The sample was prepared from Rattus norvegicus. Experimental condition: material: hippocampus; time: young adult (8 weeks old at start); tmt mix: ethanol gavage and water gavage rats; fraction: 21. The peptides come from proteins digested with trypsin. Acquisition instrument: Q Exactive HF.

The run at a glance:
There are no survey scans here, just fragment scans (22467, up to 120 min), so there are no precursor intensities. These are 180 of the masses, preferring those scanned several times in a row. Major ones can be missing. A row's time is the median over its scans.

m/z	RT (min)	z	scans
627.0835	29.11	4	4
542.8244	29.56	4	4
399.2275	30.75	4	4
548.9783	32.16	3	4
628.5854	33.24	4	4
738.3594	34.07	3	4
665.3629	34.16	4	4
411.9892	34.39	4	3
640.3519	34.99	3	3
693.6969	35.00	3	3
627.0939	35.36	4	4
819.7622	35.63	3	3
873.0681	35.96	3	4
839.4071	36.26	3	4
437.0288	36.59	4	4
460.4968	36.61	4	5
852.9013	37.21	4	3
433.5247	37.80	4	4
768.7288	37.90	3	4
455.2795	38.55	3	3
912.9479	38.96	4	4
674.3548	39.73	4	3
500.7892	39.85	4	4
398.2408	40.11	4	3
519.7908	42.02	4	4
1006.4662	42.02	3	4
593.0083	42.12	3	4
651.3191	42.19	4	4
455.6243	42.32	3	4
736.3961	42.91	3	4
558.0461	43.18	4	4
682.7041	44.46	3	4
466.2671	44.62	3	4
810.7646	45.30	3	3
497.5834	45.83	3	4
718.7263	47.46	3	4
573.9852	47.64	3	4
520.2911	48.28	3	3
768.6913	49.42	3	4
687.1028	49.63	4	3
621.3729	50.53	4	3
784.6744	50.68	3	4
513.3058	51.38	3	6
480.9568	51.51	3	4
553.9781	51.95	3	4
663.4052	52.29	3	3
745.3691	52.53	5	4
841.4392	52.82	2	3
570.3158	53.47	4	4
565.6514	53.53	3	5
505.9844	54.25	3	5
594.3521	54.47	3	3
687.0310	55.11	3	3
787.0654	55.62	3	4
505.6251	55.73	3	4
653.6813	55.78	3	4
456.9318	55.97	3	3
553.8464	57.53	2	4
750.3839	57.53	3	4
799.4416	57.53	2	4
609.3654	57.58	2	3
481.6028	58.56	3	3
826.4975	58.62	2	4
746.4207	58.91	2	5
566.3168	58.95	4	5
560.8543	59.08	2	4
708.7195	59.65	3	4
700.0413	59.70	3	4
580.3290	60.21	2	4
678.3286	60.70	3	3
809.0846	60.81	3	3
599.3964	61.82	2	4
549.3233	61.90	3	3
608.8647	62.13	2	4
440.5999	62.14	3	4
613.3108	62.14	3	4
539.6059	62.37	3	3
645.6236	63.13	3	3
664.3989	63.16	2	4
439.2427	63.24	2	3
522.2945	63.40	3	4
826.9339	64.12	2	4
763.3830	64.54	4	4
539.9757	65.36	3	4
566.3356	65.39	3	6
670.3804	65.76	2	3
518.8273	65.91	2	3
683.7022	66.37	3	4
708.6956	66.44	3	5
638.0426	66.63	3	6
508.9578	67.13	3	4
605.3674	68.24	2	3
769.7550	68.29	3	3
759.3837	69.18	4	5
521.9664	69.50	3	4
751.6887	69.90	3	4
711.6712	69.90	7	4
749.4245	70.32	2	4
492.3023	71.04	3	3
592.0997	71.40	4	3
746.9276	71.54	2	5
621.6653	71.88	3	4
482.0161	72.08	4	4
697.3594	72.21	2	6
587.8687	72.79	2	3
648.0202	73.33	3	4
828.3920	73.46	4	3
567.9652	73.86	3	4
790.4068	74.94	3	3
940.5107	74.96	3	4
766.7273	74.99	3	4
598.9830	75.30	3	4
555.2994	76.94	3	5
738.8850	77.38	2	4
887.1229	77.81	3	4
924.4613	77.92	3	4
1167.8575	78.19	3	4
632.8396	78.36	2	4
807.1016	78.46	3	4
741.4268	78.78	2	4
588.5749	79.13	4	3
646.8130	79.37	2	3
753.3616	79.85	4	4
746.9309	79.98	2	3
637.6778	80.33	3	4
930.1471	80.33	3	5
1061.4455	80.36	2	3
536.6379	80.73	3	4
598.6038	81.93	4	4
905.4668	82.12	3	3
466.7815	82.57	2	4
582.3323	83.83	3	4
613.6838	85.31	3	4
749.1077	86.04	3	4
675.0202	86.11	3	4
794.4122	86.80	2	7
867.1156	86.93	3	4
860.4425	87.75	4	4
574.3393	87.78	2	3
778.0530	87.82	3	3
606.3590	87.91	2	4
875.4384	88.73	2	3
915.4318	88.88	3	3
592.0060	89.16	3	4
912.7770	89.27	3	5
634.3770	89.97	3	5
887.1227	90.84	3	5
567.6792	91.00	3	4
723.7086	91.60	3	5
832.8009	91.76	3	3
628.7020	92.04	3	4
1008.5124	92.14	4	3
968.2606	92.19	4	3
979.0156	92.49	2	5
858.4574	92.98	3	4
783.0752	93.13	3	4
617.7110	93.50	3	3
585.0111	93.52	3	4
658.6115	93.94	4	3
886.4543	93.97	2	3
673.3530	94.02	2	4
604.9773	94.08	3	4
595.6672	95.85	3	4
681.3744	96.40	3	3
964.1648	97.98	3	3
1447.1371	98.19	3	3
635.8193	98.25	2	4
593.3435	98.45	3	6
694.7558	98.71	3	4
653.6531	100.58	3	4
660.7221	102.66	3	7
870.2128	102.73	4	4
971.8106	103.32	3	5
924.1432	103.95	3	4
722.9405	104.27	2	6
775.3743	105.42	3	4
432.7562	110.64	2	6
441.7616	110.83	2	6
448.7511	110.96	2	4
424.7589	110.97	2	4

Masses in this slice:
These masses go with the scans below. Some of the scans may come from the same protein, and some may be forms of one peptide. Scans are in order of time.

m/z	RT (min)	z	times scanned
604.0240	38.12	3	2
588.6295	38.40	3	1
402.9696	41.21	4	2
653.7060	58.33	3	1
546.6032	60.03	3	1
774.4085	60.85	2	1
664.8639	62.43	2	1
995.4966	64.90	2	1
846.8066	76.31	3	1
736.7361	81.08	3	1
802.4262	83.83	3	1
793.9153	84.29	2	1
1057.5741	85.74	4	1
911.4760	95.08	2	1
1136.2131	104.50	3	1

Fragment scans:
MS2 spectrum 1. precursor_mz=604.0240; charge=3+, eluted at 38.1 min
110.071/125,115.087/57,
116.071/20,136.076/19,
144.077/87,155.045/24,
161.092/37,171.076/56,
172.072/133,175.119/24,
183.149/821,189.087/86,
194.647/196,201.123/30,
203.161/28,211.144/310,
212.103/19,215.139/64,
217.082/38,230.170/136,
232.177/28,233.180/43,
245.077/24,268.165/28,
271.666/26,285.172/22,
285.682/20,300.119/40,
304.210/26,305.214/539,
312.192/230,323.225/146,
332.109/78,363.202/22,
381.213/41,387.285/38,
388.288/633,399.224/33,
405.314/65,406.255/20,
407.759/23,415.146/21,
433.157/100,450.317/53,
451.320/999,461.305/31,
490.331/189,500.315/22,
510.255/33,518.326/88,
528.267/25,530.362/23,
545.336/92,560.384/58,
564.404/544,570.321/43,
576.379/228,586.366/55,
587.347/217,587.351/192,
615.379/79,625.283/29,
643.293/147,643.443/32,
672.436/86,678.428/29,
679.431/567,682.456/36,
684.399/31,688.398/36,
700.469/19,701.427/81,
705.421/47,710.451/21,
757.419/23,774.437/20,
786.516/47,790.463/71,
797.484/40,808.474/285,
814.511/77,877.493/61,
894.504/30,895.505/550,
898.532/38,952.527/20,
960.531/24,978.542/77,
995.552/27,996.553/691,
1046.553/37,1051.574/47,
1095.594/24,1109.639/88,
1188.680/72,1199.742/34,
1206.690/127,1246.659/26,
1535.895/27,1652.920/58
Top hit: NGK[TMTpro]PITSEDIK[TMTpro] 0.99
Fragment ions: a2 = 144.077 | b2-NH3 = 155.045 | internal-TS-CO = 161.092 | internal-TS-H2O = 171.076 | b2 = 172.072 | internal-PI-CO = 183.149 | internal-TS = 189.087 | internal-PI = 211.144 | internal-IT = 215.139 | internal-SE = 217.082 | internal-ED = 245.077 | whole tag = 305.214 | internal-PIT = 312.192 | internal-SED = 332.109 | internal-PITS = 399.224 | b5++ = 407.759 | internal-TSED = 433.157 | y1 = 451.320 | internal-GK[TMTpro] = 490.331 | internal-PITSE = 528.267 | internal-K[TMTpro]P = 530.362 | y2 = 564.404 | a3 = 576.379 | b3-H2O = 586.366 | b3-NH3 = 587.347 | internal-PITSED = 643.293 | internal-K[TMTpro]PI = 643.443 | y3 = 679.431 | b4-NH3 = 684.399 | internal-GK[TMTpro]PI = 700.469 | b4 = 701.427 | a5 = 786.516 | y4-H2O = 790.463 | b5-NH3 = 797.484 | y4 = 808.474 | b5 = 814.511 | y5-H2O = 877.493 | y5 = 895.505 | b6-NH3 = 898.532 | y6-H2O = 978.542 | y6 = 996.553 | y7 = 1109.639 | y8-H2O = 1188.680 | y8 = 1206.690 | b9 = 1246.659

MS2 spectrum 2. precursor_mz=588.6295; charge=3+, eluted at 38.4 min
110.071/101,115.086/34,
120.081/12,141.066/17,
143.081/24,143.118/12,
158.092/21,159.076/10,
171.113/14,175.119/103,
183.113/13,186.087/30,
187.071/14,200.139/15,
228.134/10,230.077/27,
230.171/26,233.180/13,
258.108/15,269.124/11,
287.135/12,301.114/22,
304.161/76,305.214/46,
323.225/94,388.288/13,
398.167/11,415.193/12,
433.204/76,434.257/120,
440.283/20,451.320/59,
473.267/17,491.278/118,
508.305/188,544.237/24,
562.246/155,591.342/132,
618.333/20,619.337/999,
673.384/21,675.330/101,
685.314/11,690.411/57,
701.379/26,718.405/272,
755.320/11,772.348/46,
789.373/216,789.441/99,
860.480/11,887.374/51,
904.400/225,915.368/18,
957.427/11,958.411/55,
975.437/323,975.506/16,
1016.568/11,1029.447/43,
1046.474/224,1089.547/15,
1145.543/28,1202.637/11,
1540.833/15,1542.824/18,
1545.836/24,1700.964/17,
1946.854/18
Top hit: [TMTpro]-EGQVAADNLEEER 0.99
Fragment ions: internal-AA-CO = 115.086 | internal-AA = 143.081 | internal-VA-CO = 143.118 | y1-NH3 = 158.092 | internal-AD-CO = 159.076 | internal-VA = 171.113 | y1 = 175.119 | internal-GQ = 186.087 | internal-AD = 187.071 | internal-QV-CO = 200.139 | internal-QV = 228.134 | internal-DN = 230.077 | internal-AAD = 258.108 | y2-NH3 = 287.135 | internal-ADN = 301.114 | y2 = 304.161 | whole tag = 305.214 | y3-H2O = 415.193 | y3 = 433.204 | b1 = 434.257 | b2-H2O = 473.267 | b2 = 491.278 | y4-H2O = 544.237 | y4 = 562.246 | a3 = 591.342 | b3 = 619.337 | y5 = 675.330 | a4 = 690.411 | b4-NH3 = 701.379 | b4 = 718.405 | y6-NH3 = 772.348 | y6 = 789.373 | b5 = 789.441 | b6 = 860.480 | y7-NH3 = 887.374 | y7 = 904.400 | y8-H2O = 957.427 | y8-NH3 = 958.411 | y8 = 975.437 | b7 = 975.506 | y9-NH3 = 1029.447 | y9 = 1046.474 | b8 = 1089.547 | y10 = 1145.543 | b9 = 1202.637

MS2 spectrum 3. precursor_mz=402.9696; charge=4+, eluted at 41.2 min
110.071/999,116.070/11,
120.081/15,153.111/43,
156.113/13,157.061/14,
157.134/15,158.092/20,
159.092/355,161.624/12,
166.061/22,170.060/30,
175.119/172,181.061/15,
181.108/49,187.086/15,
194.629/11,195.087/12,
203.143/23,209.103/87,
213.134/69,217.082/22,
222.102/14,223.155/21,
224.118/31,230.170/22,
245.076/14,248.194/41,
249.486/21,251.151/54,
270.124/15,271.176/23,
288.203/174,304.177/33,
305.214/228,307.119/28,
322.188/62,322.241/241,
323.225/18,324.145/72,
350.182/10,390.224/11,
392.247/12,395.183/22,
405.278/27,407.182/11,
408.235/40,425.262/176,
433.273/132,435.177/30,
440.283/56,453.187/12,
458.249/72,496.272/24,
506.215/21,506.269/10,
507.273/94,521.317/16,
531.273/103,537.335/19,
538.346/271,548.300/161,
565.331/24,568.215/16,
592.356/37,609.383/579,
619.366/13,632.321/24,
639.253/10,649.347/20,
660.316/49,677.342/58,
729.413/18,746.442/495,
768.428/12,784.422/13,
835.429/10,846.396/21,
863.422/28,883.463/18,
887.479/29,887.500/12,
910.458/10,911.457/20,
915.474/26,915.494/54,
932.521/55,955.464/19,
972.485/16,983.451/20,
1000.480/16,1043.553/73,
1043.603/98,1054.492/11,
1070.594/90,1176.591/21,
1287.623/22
Top hit: [TMTpro]-QDEWHALHLR 0.99
Fragment ions: immonium H = 110.071 | y1-NH3 = 158.092 | immonium W = 159.092 | y1 = 175.119 | internal-HA-CO = 181.108 | internal-HA = 209.103 | y3++ = 213.134 | internal-DE-CO = 217.082 | internal-LH-CO = 223.155 | internal-DE = 245.076 | y6+++ = 249.486 | internal-LH = 251.151 | y2-NH3 = 271.176 | y2 = 288.203 | whole tag = 305.214 | internal-HAL = 322.188 | internal-WH = 324.145 | internal-WHA = 395.183 | a1 = 405.278 | y3-NH3 = 408.235 | y3 = 425.262 | b1 = 433.273 | internal-EWH-H2O = 435.177 | internal-EWH = 453.187 | y7-NH3++ = 458.249 | y4-NH3 = 521.317 | b2-NH3 = 531.273 | y4 = 538.346 | b2 = 548.300 | internal-DEWH = 568.215 | y5-NH3 = 592.356 | y5 = 609.383 | a3 = 649.347 | b3-NH3 = 660.316 | b3 = 677.342 | y6-NH3 = 729.413 | y6 = 746.442 | a4 = 835.429 | b4-NH3 = 846.396 | b4 = 863.422 | y7-NH3 = 915.494 | y7 = 932.521 | a5 = 972.485 | b5-NH3 = 983.451 | b5 = 1000.480 | y8-H2O = 1043.553 | b6-NH3 = 1054.492 | y9 = 1176.591

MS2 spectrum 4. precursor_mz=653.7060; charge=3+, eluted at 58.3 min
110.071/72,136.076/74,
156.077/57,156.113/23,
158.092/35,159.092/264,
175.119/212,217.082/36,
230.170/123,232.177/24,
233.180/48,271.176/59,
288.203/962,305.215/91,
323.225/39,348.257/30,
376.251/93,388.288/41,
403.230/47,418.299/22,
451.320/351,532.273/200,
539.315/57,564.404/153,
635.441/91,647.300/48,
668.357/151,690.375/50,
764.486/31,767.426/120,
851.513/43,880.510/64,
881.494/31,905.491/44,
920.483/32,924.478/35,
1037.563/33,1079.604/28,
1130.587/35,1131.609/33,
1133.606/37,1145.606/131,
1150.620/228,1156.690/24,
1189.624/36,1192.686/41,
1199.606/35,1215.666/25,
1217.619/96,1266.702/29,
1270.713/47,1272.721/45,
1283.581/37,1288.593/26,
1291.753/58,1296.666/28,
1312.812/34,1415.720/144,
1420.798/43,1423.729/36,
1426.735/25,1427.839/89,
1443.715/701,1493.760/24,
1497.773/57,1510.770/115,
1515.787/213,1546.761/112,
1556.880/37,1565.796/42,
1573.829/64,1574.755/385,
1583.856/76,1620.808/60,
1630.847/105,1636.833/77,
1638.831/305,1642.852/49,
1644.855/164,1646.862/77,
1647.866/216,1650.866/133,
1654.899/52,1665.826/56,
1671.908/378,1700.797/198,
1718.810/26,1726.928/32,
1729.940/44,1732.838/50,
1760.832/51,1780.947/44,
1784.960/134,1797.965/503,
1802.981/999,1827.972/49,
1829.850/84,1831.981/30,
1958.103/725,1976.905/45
Top hit: [TMTpro]-AYEVLK[TMTpro]DEDLR 0.99
Fragment ions: immonium Y = 136.076 | y1-NH3 = 158.092 | y1 = 175.119 | y2-NH3 = 271.176 | y2 = 288.203 | whole tag = 305.215 | a1 = 348.257 | b1 = 376.251 | y3 = 403.230 | y4 = 532.273 | b2 = 539.315 | y5 = 647.300 | b3 = 668.357 | b4 = 767.426 | b5 = 880.510 | y6 = 1079.604 | y7 = 1192.686 | y8 = 1291.753 | b6 = 1312.812 | y9 = 1420.798 | b7 = 1427.839 | b8 = 1556.880 | y10 = 1583.856 | b9 = 1671.908
Probably co-isolated: [TMTpro]-DNTRPGANSPEMWSEAIK[TMTpro] [z=4] - y1 = 451.320 | y2 = 564.404 | y3 = 635.441 | y4 = 764.486 | y5 = 851.513 | b8 = 1130.587 | b9 = 1217.619 | b11 = 1443.715 | b12 = 1574.755 | b13 = 1760.832 | b15 = 1976.905

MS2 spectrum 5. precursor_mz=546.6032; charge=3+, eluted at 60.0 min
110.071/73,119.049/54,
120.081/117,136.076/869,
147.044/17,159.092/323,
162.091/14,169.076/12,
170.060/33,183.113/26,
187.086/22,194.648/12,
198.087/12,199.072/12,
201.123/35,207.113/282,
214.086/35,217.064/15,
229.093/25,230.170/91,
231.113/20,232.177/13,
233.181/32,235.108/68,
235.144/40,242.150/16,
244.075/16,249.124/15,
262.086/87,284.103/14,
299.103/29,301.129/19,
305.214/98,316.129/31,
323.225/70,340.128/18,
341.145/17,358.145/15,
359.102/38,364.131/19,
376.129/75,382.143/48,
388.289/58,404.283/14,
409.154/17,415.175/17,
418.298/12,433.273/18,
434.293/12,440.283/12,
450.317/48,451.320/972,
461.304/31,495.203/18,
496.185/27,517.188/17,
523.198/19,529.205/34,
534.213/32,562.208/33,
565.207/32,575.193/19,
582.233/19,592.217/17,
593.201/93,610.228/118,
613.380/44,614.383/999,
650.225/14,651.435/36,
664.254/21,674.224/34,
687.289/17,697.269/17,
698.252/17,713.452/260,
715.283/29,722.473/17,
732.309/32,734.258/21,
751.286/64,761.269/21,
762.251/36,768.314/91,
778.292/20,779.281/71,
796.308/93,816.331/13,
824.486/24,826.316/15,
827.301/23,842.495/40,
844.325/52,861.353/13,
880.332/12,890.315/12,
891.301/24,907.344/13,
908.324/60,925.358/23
Top hit: SFM[Oxidation]NNWEVYK[TMTpro] 0.99
Fragment ions: immonium F = 120.081 | immonium Y = 136.076 | immonium W = 159.092 | a2 = 207.113 | internal-NN = 229.093 | b2 = 235.108 | internal-M[Oxidation]N = 262.086 | internal-NW = 301.129 | whole tag = 305.214 | internal-WE = 316.129 | b3-H2O = 364.131 | internal-M[Oxidation]NN = 376.129 | b3 = 382.143 | internal-FM[Oxidation]N = 409.154 | internal-NNW = 415.175 | y1-NH3 = 434.293 | y1 = 451.320 | b4 = 496.185 | internal-FM[Oxidation]NN = 523.198 | internal-M[Oxidation]NNW = 562.208 | a5 = 582.233 | b5-H2O = 592.217 | b5-NH3 = 593.201 | b5 = 610.228 | y2 = 614.383 | y3 = 713.452 | b6-CH4SO = 732.309 | a6 = 768.314 | b6-H2O = 778.292 | b6-NH3 = 779.281 | b6 = 796.308 | y4-H2O = 824.486 | y4 = 842.495 | b7-CH4SO = 861.353 | b7-H2O = 907.344 | b7-NH3 = 908.324 | b7 = 925.358

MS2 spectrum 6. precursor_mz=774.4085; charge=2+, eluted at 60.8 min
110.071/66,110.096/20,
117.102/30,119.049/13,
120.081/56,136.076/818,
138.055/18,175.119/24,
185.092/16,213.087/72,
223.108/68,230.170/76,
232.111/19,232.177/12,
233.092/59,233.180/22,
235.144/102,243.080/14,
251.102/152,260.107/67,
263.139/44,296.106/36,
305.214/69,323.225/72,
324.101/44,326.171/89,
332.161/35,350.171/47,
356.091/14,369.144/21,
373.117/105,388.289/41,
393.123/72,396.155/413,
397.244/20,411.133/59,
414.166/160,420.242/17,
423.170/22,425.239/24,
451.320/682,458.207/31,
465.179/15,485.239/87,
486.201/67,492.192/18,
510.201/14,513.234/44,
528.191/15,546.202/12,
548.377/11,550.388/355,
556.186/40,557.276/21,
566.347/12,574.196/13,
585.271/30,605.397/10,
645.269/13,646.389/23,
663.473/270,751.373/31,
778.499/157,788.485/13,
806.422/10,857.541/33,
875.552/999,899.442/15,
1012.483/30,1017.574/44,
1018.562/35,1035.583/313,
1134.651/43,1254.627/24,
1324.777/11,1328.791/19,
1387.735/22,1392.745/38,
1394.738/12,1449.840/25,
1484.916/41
Top hit: YSYVC[Carbamidomethyl]PDLVK[TMTpro] 0.99
Fragment ions: immonium Y = 136.076 | internal-PD-CO = 185.092 | internal-PD = 213.087 | a2 = 223.108 | internal-VC[Carbamidomethyl]-CO = 232.111 | b2-H2O = 233.092 | internal-YV-CO = 235.144 | b2 = 251.102 | internal-VC[Carbamidomethyl] = 260.107 | internal-YV = 263.139 | whole tag = 305.214 | internal-PDL = 326.171 | internal-SYV-H2O = 332.161 | internal-SYV = 350.171 | internal-C[Carbamidomethyl]PD = 373.117 | b3-H2O = 396.155 | b3 = 414.166 | internal-YVC[Carbamidomethyl] = 423.170 | internal-PDLV = 425.239 | y1 = 451.320 | a4 = 485.239 | internal-C[Carbamidomethyl]PDL = 486.201 | internal-SYVC[Carbamidomethyl] = 510.201 | b4 = 513.234 | y2 = 550.388 | y3 = 663.473 | y4 = 778.499 | y5-H2O = 857.541 | y5 = 875.552 | y6-H2O = 1017.574 | y6-NH3 = 1018.562 | y6 = 1035.583 | y7 = 1134.651

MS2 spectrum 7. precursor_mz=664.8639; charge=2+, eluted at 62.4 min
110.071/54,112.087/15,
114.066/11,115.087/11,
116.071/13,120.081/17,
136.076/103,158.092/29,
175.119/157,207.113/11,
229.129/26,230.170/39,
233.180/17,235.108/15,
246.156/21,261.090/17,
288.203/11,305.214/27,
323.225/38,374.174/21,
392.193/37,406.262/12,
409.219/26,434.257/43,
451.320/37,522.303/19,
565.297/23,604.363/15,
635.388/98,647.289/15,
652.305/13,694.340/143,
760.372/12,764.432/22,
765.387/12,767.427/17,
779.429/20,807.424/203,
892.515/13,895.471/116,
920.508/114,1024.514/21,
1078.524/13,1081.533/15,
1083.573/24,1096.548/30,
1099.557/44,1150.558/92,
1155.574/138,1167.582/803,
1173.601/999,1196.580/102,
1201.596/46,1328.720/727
Top hit: [TMTpro]-EMELIYAR 0.99
Fragment ions: immonium R-NH3 = 112.087 | immonium Y = 136.076 | y1-NH3 = 158.092 | y1 = 175.119 | y2-NH3 = 229.129 | y2 = 246.156 | whole tag = 305.214 | internal-MEL = 374.174 | y3-NH3 = 392.193 | a1 = 406.262 | y3 = 409.219 | b1 = 434.257 | y4 = 522.303 | b2 = 565.297 | y5 = 635.388 | b3 = 694.340 | y6 = 764.432 | a4 = 779.429 | b4 = 807.424 | a5 = 892.515 | y7 = 895.471 | b5 = 920.508 | b6 = 1083.573 | precursor = 1328.720

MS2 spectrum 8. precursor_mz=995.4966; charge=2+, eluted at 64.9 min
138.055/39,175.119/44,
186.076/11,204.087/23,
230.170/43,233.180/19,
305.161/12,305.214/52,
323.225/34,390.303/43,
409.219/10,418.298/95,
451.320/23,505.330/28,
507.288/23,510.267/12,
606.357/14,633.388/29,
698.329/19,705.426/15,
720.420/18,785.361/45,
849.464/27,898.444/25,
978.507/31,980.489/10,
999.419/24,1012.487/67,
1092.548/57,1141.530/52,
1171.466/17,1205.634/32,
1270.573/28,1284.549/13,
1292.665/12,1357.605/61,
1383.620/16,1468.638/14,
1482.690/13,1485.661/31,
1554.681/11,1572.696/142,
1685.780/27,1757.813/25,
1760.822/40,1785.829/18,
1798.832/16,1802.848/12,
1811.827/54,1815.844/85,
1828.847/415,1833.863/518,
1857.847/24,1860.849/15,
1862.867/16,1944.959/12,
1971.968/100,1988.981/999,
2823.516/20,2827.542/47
Top hit: [TMTpro]-LSQSEENISGMTSFR 0.99
Fragment ions: y1 = 175.119 | y2-NH3 = 305.161 | whole tag = 305.214 | a1 = 390.303 | y3 = 409.219 | b1 = 418.298 | b2 = 505.330 | y4 = 510.267 | b3 = 633.388 | y6 = 698.329 | b4 = 720.420 | y7 = 785.361 | b5 = 849.464 | y8 = 898.444 | b6 = 978.507 | y9 = 1012.487 | b7 = 1092.548 | y10 = 1141.530 | b8 = 1205.634 | y11 = 1270.573 | b9 = 1292.665 | y12 = 1357.605 | y13-NH3 = 1468.638 | y13 = 1485.661 | y14-H2O = 1554.681 | y14 = 1572.696 | b14-NH3 = 1798.832

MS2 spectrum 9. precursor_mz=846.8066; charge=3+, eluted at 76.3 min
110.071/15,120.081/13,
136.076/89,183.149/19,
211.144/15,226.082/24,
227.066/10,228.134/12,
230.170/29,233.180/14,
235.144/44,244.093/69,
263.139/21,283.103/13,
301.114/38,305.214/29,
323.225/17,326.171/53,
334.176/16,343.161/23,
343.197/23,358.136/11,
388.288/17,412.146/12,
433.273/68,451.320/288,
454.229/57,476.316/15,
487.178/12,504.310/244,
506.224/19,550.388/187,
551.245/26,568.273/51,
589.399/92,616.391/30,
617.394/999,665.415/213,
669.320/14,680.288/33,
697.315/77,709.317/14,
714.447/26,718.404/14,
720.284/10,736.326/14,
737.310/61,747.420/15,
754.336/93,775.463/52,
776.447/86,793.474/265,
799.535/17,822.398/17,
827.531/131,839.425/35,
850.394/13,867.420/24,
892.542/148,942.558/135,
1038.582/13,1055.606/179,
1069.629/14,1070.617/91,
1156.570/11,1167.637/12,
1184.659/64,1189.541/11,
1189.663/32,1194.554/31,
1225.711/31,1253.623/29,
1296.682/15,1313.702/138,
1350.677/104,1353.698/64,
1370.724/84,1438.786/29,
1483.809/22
Top hit: [TMTpro]-QAIPLDQNEGIYVQDVK[TMTpro] 0.99
Fragment ions: immonium Y = 136.076 | internal-IP-CO = 183.149 | internal-IP = 211.144 | internal-VQ = 228.134 | internal-YV-CO = 235.144 | internal-DQ = 244.093 | internal-YV = 263.139 | internal-NEG-H2O = 283.103 | internal-NEG = 301.114 | whole tag = 305.214 | internal-PLD = 326.171 | internal-GIY = 334.176 | internal-VQD = 343.161 | internal-DQN = 358.136 | b1 = 433.273 | y1 = 451.320 | internal-PLDQ = 454.229 | a2 = 476.316 | internal-DQNE = 487.178 | b2 = 504.310 | internal-YVQD = 506.224 | y2 = 550.388 | internal-PLDQN = 568.273 | a3 = 589.399 | b3 = 617.394 | y3 = 665.415 | internal-PLDQNE = 697.315 | b4 = 714.447 | y4-H2O = 775.463 | y4-NH3 = 776.447 | y4 = 793.474 | a5 = 799.535 | b5 = 827.531 | y5 = 892.542 | b6 = 942.558 | y6-NH3 = 1038.582 | y6 = 1055.606 | b7 = 1070.617 | b8-NH3 = 1167.637 | b8 = 1184.659 | y8 = 1225.711 | b9-NH3 = 1296.682 | b9 = 1313.702 | b10-NH3 = 1353.698 | b10 = 1370.724 | b11 = 1483.809

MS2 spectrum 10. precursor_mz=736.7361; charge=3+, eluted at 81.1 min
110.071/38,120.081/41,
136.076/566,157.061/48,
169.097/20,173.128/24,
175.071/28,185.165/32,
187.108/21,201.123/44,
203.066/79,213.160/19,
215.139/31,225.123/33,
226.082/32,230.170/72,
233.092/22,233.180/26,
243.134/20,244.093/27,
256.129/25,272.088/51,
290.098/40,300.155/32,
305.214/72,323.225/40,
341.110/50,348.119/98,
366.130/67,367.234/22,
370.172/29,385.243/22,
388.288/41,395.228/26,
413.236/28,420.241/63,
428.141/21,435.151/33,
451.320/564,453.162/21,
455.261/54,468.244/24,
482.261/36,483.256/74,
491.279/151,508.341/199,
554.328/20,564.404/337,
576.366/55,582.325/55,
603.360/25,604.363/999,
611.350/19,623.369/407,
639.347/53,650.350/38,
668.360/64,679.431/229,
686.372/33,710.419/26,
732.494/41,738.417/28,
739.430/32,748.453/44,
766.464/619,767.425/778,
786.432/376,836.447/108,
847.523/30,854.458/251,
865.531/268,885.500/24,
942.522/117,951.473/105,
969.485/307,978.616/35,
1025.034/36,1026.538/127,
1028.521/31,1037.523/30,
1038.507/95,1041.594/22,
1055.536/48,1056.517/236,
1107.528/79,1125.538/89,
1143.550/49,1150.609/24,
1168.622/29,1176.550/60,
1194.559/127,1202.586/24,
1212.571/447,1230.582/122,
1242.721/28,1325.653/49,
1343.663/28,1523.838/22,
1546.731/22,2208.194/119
Top hit: [TMTpro]-DAIYSDSSSLVSDLK[TMTpro] 0.99
Fragment ions: immonium Y = 136.076 | internal-SS-H2O = 157.061 | internal-VS-H2O = 169.097 | internal-SL-CO = 173.128 | internal-SS = 175.071 | internal-LV-CO = 185.165 | internal-VS = 187.108 | internal-SL = 201.123 | internal-SD = 203.066 | internal-LV = 213.160 | internal-SDS-H2O = 272.088 | internal-SDS = 290.098 | whole tag = 305.214 | internal-YSD-H2O = 348.119 | internal-YSD = 366.130 | b1 = 420.241 | y1 = 451.320 | internal-YSDS = 453.162 | b2 = 491.279 | y2 = 564.404 | a3 = 576.366 | b3 = 604.363 | y9-H2O++ = 611.350 | y3 = 679.431 | a4 = 739.430 | y4-H2O = 748.453 | y4 = 766.464 | b4 = 767.425 | b5-H2O = 836.447 | y5-H2O = 847.523 | b5 = 854.458 | y5 = 865.531 | b6-H2O = 951.473 | b6 = 969.485 | y6 = 978.616 | a7 = 1028.521 | b7-H2O = 1038.507 | b7 = 1056.517 | b8-H2O = 1125.538 | b8 = 1143.550 | a9 = 1202.586 | b9-H2O = 1212.571 | b9 = 1230.582 | b10-H2O = 1325.653 | b10 = 1343.663 | precursor = 2208.194

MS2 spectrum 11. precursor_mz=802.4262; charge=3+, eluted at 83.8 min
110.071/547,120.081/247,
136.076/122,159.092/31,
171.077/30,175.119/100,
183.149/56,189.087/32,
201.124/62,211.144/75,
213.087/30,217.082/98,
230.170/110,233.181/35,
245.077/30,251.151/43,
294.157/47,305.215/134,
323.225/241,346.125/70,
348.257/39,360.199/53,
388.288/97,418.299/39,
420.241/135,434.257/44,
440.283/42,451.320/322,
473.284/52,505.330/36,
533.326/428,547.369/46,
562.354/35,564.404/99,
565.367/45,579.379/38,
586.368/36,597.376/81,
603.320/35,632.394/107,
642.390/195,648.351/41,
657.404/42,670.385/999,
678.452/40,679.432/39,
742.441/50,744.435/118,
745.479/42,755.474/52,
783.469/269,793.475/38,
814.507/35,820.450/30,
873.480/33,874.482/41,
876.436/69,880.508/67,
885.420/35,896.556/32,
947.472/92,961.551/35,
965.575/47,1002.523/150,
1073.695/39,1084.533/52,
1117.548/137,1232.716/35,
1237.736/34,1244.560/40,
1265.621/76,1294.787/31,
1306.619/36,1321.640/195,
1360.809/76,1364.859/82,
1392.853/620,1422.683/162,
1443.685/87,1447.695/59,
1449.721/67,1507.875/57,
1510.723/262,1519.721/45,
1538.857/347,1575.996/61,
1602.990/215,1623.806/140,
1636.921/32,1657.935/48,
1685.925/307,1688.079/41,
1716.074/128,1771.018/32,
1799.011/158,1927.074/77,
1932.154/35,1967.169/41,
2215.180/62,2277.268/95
Top hit: [TMTpro]-DLHIISTGFDEESAILGAGR 0.99
Fragment ions: immonium H = 110.071 | immonium F = 120.081 | y1 = 175.119 | whole tag = 305.215 | internal-EES = 346.125 | y4 = 360.199 | b1 = 420.241 | y5 = 473.284 | a2 = 505.330 | b2 = 533.326 | y6 = 586.368 | a3 = 642.390 | y7 = 657.404 | b3 = 670.385 | y8 = 744.435 | a4 = 755.474 | b4 = 783.469 | y9 = 873.480 | b5 = 896.556 | b6-H2O = 965.575 | y10 = 1002.523 | y11 = 1117.548 | y13 = 1321.640 | y14 = 1422.683

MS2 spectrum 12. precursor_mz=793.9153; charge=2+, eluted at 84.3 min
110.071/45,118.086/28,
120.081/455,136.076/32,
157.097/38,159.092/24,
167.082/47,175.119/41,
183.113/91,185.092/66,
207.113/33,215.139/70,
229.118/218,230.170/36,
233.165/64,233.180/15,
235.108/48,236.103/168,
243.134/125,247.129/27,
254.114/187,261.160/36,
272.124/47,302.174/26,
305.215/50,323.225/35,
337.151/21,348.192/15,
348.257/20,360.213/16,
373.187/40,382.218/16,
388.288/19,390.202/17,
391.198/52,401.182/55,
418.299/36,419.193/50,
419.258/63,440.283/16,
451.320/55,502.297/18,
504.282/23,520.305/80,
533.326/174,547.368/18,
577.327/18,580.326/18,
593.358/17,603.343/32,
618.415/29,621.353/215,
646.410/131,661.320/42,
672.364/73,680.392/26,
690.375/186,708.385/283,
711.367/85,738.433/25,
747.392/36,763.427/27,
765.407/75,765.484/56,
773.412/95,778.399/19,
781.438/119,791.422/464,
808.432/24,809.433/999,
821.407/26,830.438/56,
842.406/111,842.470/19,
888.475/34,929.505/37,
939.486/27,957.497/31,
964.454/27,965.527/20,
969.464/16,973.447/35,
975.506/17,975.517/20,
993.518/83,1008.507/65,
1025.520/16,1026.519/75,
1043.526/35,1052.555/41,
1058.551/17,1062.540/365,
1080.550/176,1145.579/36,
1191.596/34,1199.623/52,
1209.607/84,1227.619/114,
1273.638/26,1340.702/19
Top hit: [TMTpro]-NTTSTPSSFLEV 0.99
Fragment ions: y1 = 118.086 | immonium F = 120.081 | internal-PS-CO = 157.097 | internal-PS-H2O = 167.082 | internal-PS = 185.092 | internal-SF-CO = 207.113 | internal-LE-CO = 215.139 | y2-H2O = 229.118 | internal-FL-CO = 233.165 | internal-SF = 235.108 | internal-LE = 243.134 | y2 = 247.129 | internal-PSS-H2O = 254.114 | internal-FL = 261.160 | internal-PSS = 272.124 | whole tag = 305.215 | internal-SFL = 348.192 | y3 = 360.213 | internal-FLE = 390.202 | internal-PSSF = 419.193 | b1 = 419.258 | b2-H2O = 502.297 | b2 = 520.305 | a3 = 593.358 | b3-H2O = 603.343 | b3 = 621.353 | internal-PSSFLE = 661.320 | a4 = 680.392 | b4-H2O = 690.375 | b4 = 708.385 | y7 = 778.399 | a5 = 781.438 | b5-H2O = 791.422 | b5 = 809.433 | b6-H2O = 888.475 | a7 = 965.527 | b7-H2O = 975.506 | b7 = 993.518 | a8 = 1052.555 | b8-H2O = 1062.540 | b8 = 1080.550 | a9 = 1199.623 | b9-H2O = 1209.607 | b9 = 1227.619 | b10 = 1340.702
Probably co-isolated: [TMTpro]-TSSMMMMGASEVAQEVEVR [z=3] - y1 = 175.119 | b3 = 580.326 | b4 = 711.367 | y7 = 830.438 | b5 = 842.406 | y8 = 929.505 | b6 = 973.447 | y9 = 1058.551 | y10 = 1145.579 | y12 = 1273.638

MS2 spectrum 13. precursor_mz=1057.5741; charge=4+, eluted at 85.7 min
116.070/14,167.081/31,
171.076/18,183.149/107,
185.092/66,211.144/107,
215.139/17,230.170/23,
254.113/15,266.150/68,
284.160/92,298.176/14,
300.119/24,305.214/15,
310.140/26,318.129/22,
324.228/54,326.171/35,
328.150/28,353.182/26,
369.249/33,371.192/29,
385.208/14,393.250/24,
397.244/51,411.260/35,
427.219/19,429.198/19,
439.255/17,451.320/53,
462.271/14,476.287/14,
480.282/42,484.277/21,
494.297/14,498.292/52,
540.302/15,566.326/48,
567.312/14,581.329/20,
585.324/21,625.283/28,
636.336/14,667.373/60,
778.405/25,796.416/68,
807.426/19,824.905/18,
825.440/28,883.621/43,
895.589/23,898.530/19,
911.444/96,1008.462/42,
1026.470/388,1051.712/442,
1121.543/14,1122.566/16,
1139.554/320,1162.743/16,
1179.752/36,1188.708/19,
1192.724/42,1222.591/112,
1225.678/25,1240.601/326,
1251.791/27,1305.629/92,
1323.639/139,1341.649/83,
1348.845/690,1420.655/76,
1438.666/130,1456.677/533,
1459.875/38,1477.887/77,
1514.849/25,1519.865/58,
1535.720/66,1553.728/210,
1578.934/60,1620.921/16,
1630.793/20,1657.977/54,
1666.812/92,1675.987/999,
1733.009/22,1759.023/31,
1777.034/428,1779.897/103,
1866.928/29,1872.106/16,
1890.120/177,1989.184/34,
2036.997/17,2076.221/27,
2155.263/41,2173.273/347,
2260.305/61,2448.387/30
Top hit: [TMTpro]-GGFTEDDLTTDPLLSTSPSVITPTEPAEPAK[TMTpro]K[TMTpro] 0.99
Fragment ions: internal-SP-H2O = 167.081 | internal-PL-CO = 183.149 | internal-SP = 185.092 | internal-PL = 211.144 | internal-LT = 215.139 | internal-PSV-H2O = 266.150 | internal-PSV = 284.160 | internal-TTD-H2O = 300.119 | whole tag = 305.214 | internal-PTE-H2O = 310.140 | internal-TTD = 318.129 | internal-PLL = 324.228 | internal-DPL = 326.171 | internal-PTE = 328.150 | internal-SPSV = 371.192 | internal-PSVI = 397.244 | internal-PLLS = 411.260 | internal-TDPL = 427.219 | internal-TPTE = 429.198 | internal-DPLL = 439.255 | y1 = 451.320 | internal-PSVIT = 498.292 | b3 = 566.326 | internal-PTEPAE = 625.283 | b4 = 667.373 | b5-H2O = 778.405 | b5 = 796.416 | y2 = 883.621 | internal-PAEPAK[TMTpro] = 898.530 | b6 = 911.444 | b7-H2O = 1008.462 | b7 = 1026.470 | y4 = 1051.712 | b8-H2O = 1121.543 | b8 = 1139.554 | y5-H2O = 1162.743 | b9-H2O = 1222.591 | b9 = 1240.601 | y6 = 1251.791 | b10-H2O = 1323.639 | b10 = 1341.649 | y7 = 1348.845 | b11-H2O = 1438.666 | b11 = 1456.677 | y8-H2O = 1459.875 | y8 = 1477.887 | b12-H2O = 1535.720 | b12 = 1553.728 | y9 = 1578.934 | y10-H2O = 1657.977 | b13 = 1666.812 | y10 = 1675.987 | y11-H2O = 1759.023 | y11 = 1777.034 | b14 = 1779.897 | b15 = 1866.928 | y12-H2O = 1872.106 | y12 = 1890.120 | y13 = 1989.184 | b17-H2O = 2036.997 | y14 = 2076.221 | y15-H2O = 2155.263 | y15 = 2173.273 | y16 = 2260.305 | y18 = 2448.387

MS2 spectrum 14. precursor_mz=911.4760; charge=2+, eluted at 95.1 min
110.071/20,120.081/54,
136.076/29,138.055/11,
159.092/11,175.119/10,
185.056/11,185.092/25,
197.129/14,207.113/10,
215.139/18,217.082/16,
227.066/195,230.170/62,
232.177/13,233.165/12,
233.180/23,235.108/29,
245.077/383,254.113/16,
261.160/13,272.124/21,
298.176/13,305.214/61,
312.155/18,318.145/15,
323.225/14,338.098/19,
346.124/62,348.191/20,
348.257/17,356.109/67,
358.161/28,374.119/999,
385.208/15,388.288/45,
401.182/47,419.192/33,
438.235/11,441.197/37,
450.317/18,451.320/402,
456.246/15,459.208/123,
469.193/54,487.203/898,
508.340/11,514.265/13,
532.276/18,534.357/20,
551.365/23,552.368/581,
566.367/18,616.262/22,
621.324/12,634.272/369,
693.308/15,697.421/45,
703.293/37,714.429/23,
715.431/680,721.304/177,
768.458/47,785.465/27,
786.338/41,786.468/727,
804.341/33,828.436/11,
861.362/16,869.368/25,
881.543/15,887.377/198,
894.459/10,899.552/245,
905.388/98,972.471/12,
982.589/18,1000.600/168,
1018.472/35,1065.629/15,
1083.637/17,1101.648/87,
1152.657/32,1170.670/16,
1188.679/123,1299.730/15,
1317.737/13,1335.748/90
Top hit: [Acetyl]-SDEIFSTTLAYTK[TMTpro] 0.99
Fragment ions: immonium F = 120.081 | immonium Y = 136.076 | internal-TL-H2O = 197.129 | internal-FS-CO = 207.113 | internal-TL = 215.139 | a2 = 217.082 | b2-H2O = 227.066 | internal-IF-CO = 233.165 | internal-FS = 235.108 | b2 = 245.077 | internal-IF = 261.160 | whole tag = 305.214 | a3 = 346.124 | internal-IFS = 348.191 | b3-H2O = 356.109 | internal-DEI = 358.161 | b3 = 374.119 | y1 = 451.320 | a4 = 459.208 | b4-H2O = 469.193 | b4 = 487.203 | y2-H2O = 534.357 | y2 = 552.368 | b5-H2O = 616.262 | b5 = 634.272 | a6 = 693.308 | y3-H2O = 697.421 | b6-H2O = 703.293 | y3 = 715.431 | b6 = 721.304 | y4-H2O = 768.458 | y4 = 786.468 | b7-H2O = 804.341 | y5-H2O = 881.543 | y5 = 899.552 | b8-H2O = 905.388 | y6-H2O = 982.589 | y6 = 1000.600 | b9-H2O = 1018.472 | y7-H2O = 1083.637 | y7 = 1101.648 | y8-H2O = 1170.670 | y8 = 1188.679 | y9-H2O = 1317.737 | y9 = 1335.748

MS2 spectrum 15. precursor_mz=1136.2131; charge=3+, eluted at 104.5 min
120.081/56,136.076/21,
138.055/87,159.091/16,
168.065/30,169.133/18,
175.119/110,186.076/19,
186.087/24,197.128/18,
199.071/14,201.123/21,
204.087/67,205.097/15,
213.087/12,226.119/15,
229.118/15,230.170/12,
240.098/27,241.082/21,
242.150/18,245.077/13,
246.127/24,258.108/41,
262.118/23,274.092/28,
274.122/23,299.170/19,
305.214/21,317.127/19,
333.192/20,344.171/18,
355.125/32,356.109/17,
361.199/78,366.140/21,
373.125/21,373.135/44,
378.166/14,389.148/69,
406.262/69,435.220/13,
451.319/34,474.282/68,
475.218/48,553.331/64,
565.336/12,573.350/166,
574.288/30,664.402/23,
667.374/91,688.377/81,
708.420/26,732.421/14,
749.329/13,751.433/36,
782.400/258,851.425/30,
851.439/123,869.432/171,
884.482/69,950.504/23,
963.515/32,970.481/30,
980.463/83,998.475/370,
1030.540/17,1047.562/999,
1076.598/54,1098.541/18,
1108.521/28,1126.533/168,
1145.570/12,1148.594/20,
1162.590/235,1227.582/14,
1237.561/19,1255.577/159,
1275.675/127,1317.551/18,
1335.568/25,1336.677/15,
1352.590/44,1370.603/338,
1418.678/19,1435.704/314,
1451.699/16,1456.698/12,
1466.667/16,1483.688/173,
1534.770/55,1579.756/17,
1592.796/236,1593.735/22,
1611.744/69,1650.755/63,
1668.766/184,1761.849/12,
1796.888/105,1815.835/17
Top hit: [TMTpro]-TFNDSEQEDLQGFGVC[Carbamidomethyl]LDPVYDVLWR 0.99
Fragment ions: immonium F = 120.081 | immonium Y = 136.076 | immonium W = 159.091 | internal-PV-CO = 169.133 | y1 = 175.119 | internal-QG = 186.087 | internal-PV = 197.128 | internal-DL-CO = 201.123 | internal-GF = 205.097 | internal-DP = 213.087 | internal-DL = 229.118 | internal-EQ-H2O = 240.098 | internal-LQ = 242.150 | internal-ED = 245.077 | internal-C[Carbamidomethyl]L-CO = 246.127 | internal-EQ = 258.108 | internal-FN = 262.118 | internal-C[Carbamidomethyl]L = 274.122 | internal-LQG = 299.170 | whole tag = 305.214 | internal-GVC[Carbamidomethyl] = 317.127 | y2-NH3 = 344.171 | internal-QED-H2O = 355.125 | y2 = 361.199 | internal-QED = 373.135 | internal-VYD = 378.166 | internal-C[Carbamidomethyl]LD = 389.148 | b1 = 406.262 | y3 = 474.282 | internal-DPVY = 475.218 | b2 = 553.331 | y4 = 573.350 | internal-PVYDV = 574.288 | b3 = 667.374 | y5 = 688.377 | b4 = 782.400 | b5-H2O = 851.425 | y6 = 851.439 | b5 = 869.432 | y7 = 950.504 | a6 = 970.481 | b6-H2O = 980.463 | b6 = 998.475 | y8-NH3 = 1030.540 | y8 = 1047.562 | a7 = 1098.541 | b7-H2O = 1108.521 | b7 = 1126.533 | y9-NH3 = 1145.570 | y9 = 1162.590 | a8 = 1227.582 | b8-H2O = 1237.561 | b8 = 1255.577 | y10 = 1275.675 | b9-H2O = 1352.590 | b9 = 1370.603 | y11-NH3 = 1418.678 | y11 = 1435.704 | b10-NH3 = 1466.667 | b10 = 1483.688 | y12 = 1534.770 | b11-H2O = 1593.735 | b11 = 1611.744 | b12-H2O = 1650.755 | b12 = 1668.766 | b13 = 1815.835

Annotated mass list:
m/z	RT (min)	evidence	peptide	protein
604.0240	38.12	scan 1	NGK[TMTpro]PITSEDIK[TMTpro]	Pfkm
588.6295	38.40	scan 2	[TMTpro]-EGQVAADNLEEER	Map9
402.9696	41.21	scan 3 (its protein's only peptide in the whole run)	[TMTpro]-QDEWHALHLR	Tmem178b (rests on one peptide)
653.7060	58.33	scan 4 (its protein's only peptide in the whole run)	[TMTpro]-AYEVLK[TMTpro]DEDLR	Dnajc10 (rests on one peptide)
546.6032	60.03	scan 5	SFM[Oxidation]NNWEVYK[TMTpro]	Pfkm
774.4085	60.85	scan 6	YSYVC[Carbamidomethyl]PDLVK[TMTpro]	Actr3
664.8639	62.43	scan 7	[TMTpro]-EMELIYAR	Mvp
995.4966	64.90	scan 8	[TMTpro]-LSQSEENISGMTSFR	Mycbp2
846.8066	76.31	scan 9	[TMTpro]-QAIPLDQNEGIYVQDVK[TMTpro]	Mvp
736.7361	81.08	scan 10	[TMTpro]-DAIYSDSSSLVSDLK[TMTpro]	Mycbp2
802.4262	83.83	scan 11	[TMTpro]-DLHIISTGFDEESAILGAGR	Mycbp2
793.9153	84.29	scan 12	[TMTpro]-NTTSTPSSFLEV	Atp2c1
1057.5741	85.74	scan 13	[TMTpro]-GGFTEDDLTTDPLLSTSPSVITPTEPAEPAK[TMTpro]K[TMTpro]	Map9
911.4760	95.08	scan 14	[Acetyl]-SDEIFSTTLAYTK[TMTpro]	Map9
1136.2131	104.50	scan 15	[TMTpro]-TFNDSEQEDLQGFGVC[Carbamidomethyl]LDPVYDVLWR	Mycbp2

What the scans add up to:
- Scans 1 and 5: 2 peptides of ATP-dependent 6-phosphofructokinase, muscle type (Pfkm, P47858). These scans cover residues 270-280 and 377-386 of its 780 residues.
- Scans 2, 13 and 14: 3 peptides of Microtubule-associated protein 9 (Map9, D3ZAG3). These scans cover residues 2-14, 304-316 and 319-350 of its 646 residues.
- Scans 7 and 9: 2 peptides of Major vault protein (Mvp, Q62667). These scans cover residues 378-394 and 767-774 of its 861 residues.
- Scans 8, 10, 11 and 15: 4 peptides of RCR-type E3 ubiquitin transferase (Mycbp2, A0A8I6A2N3). These scans cover residues 635-654, 781-795, 1230-1255 and 1758-1772 of its 4865 residues.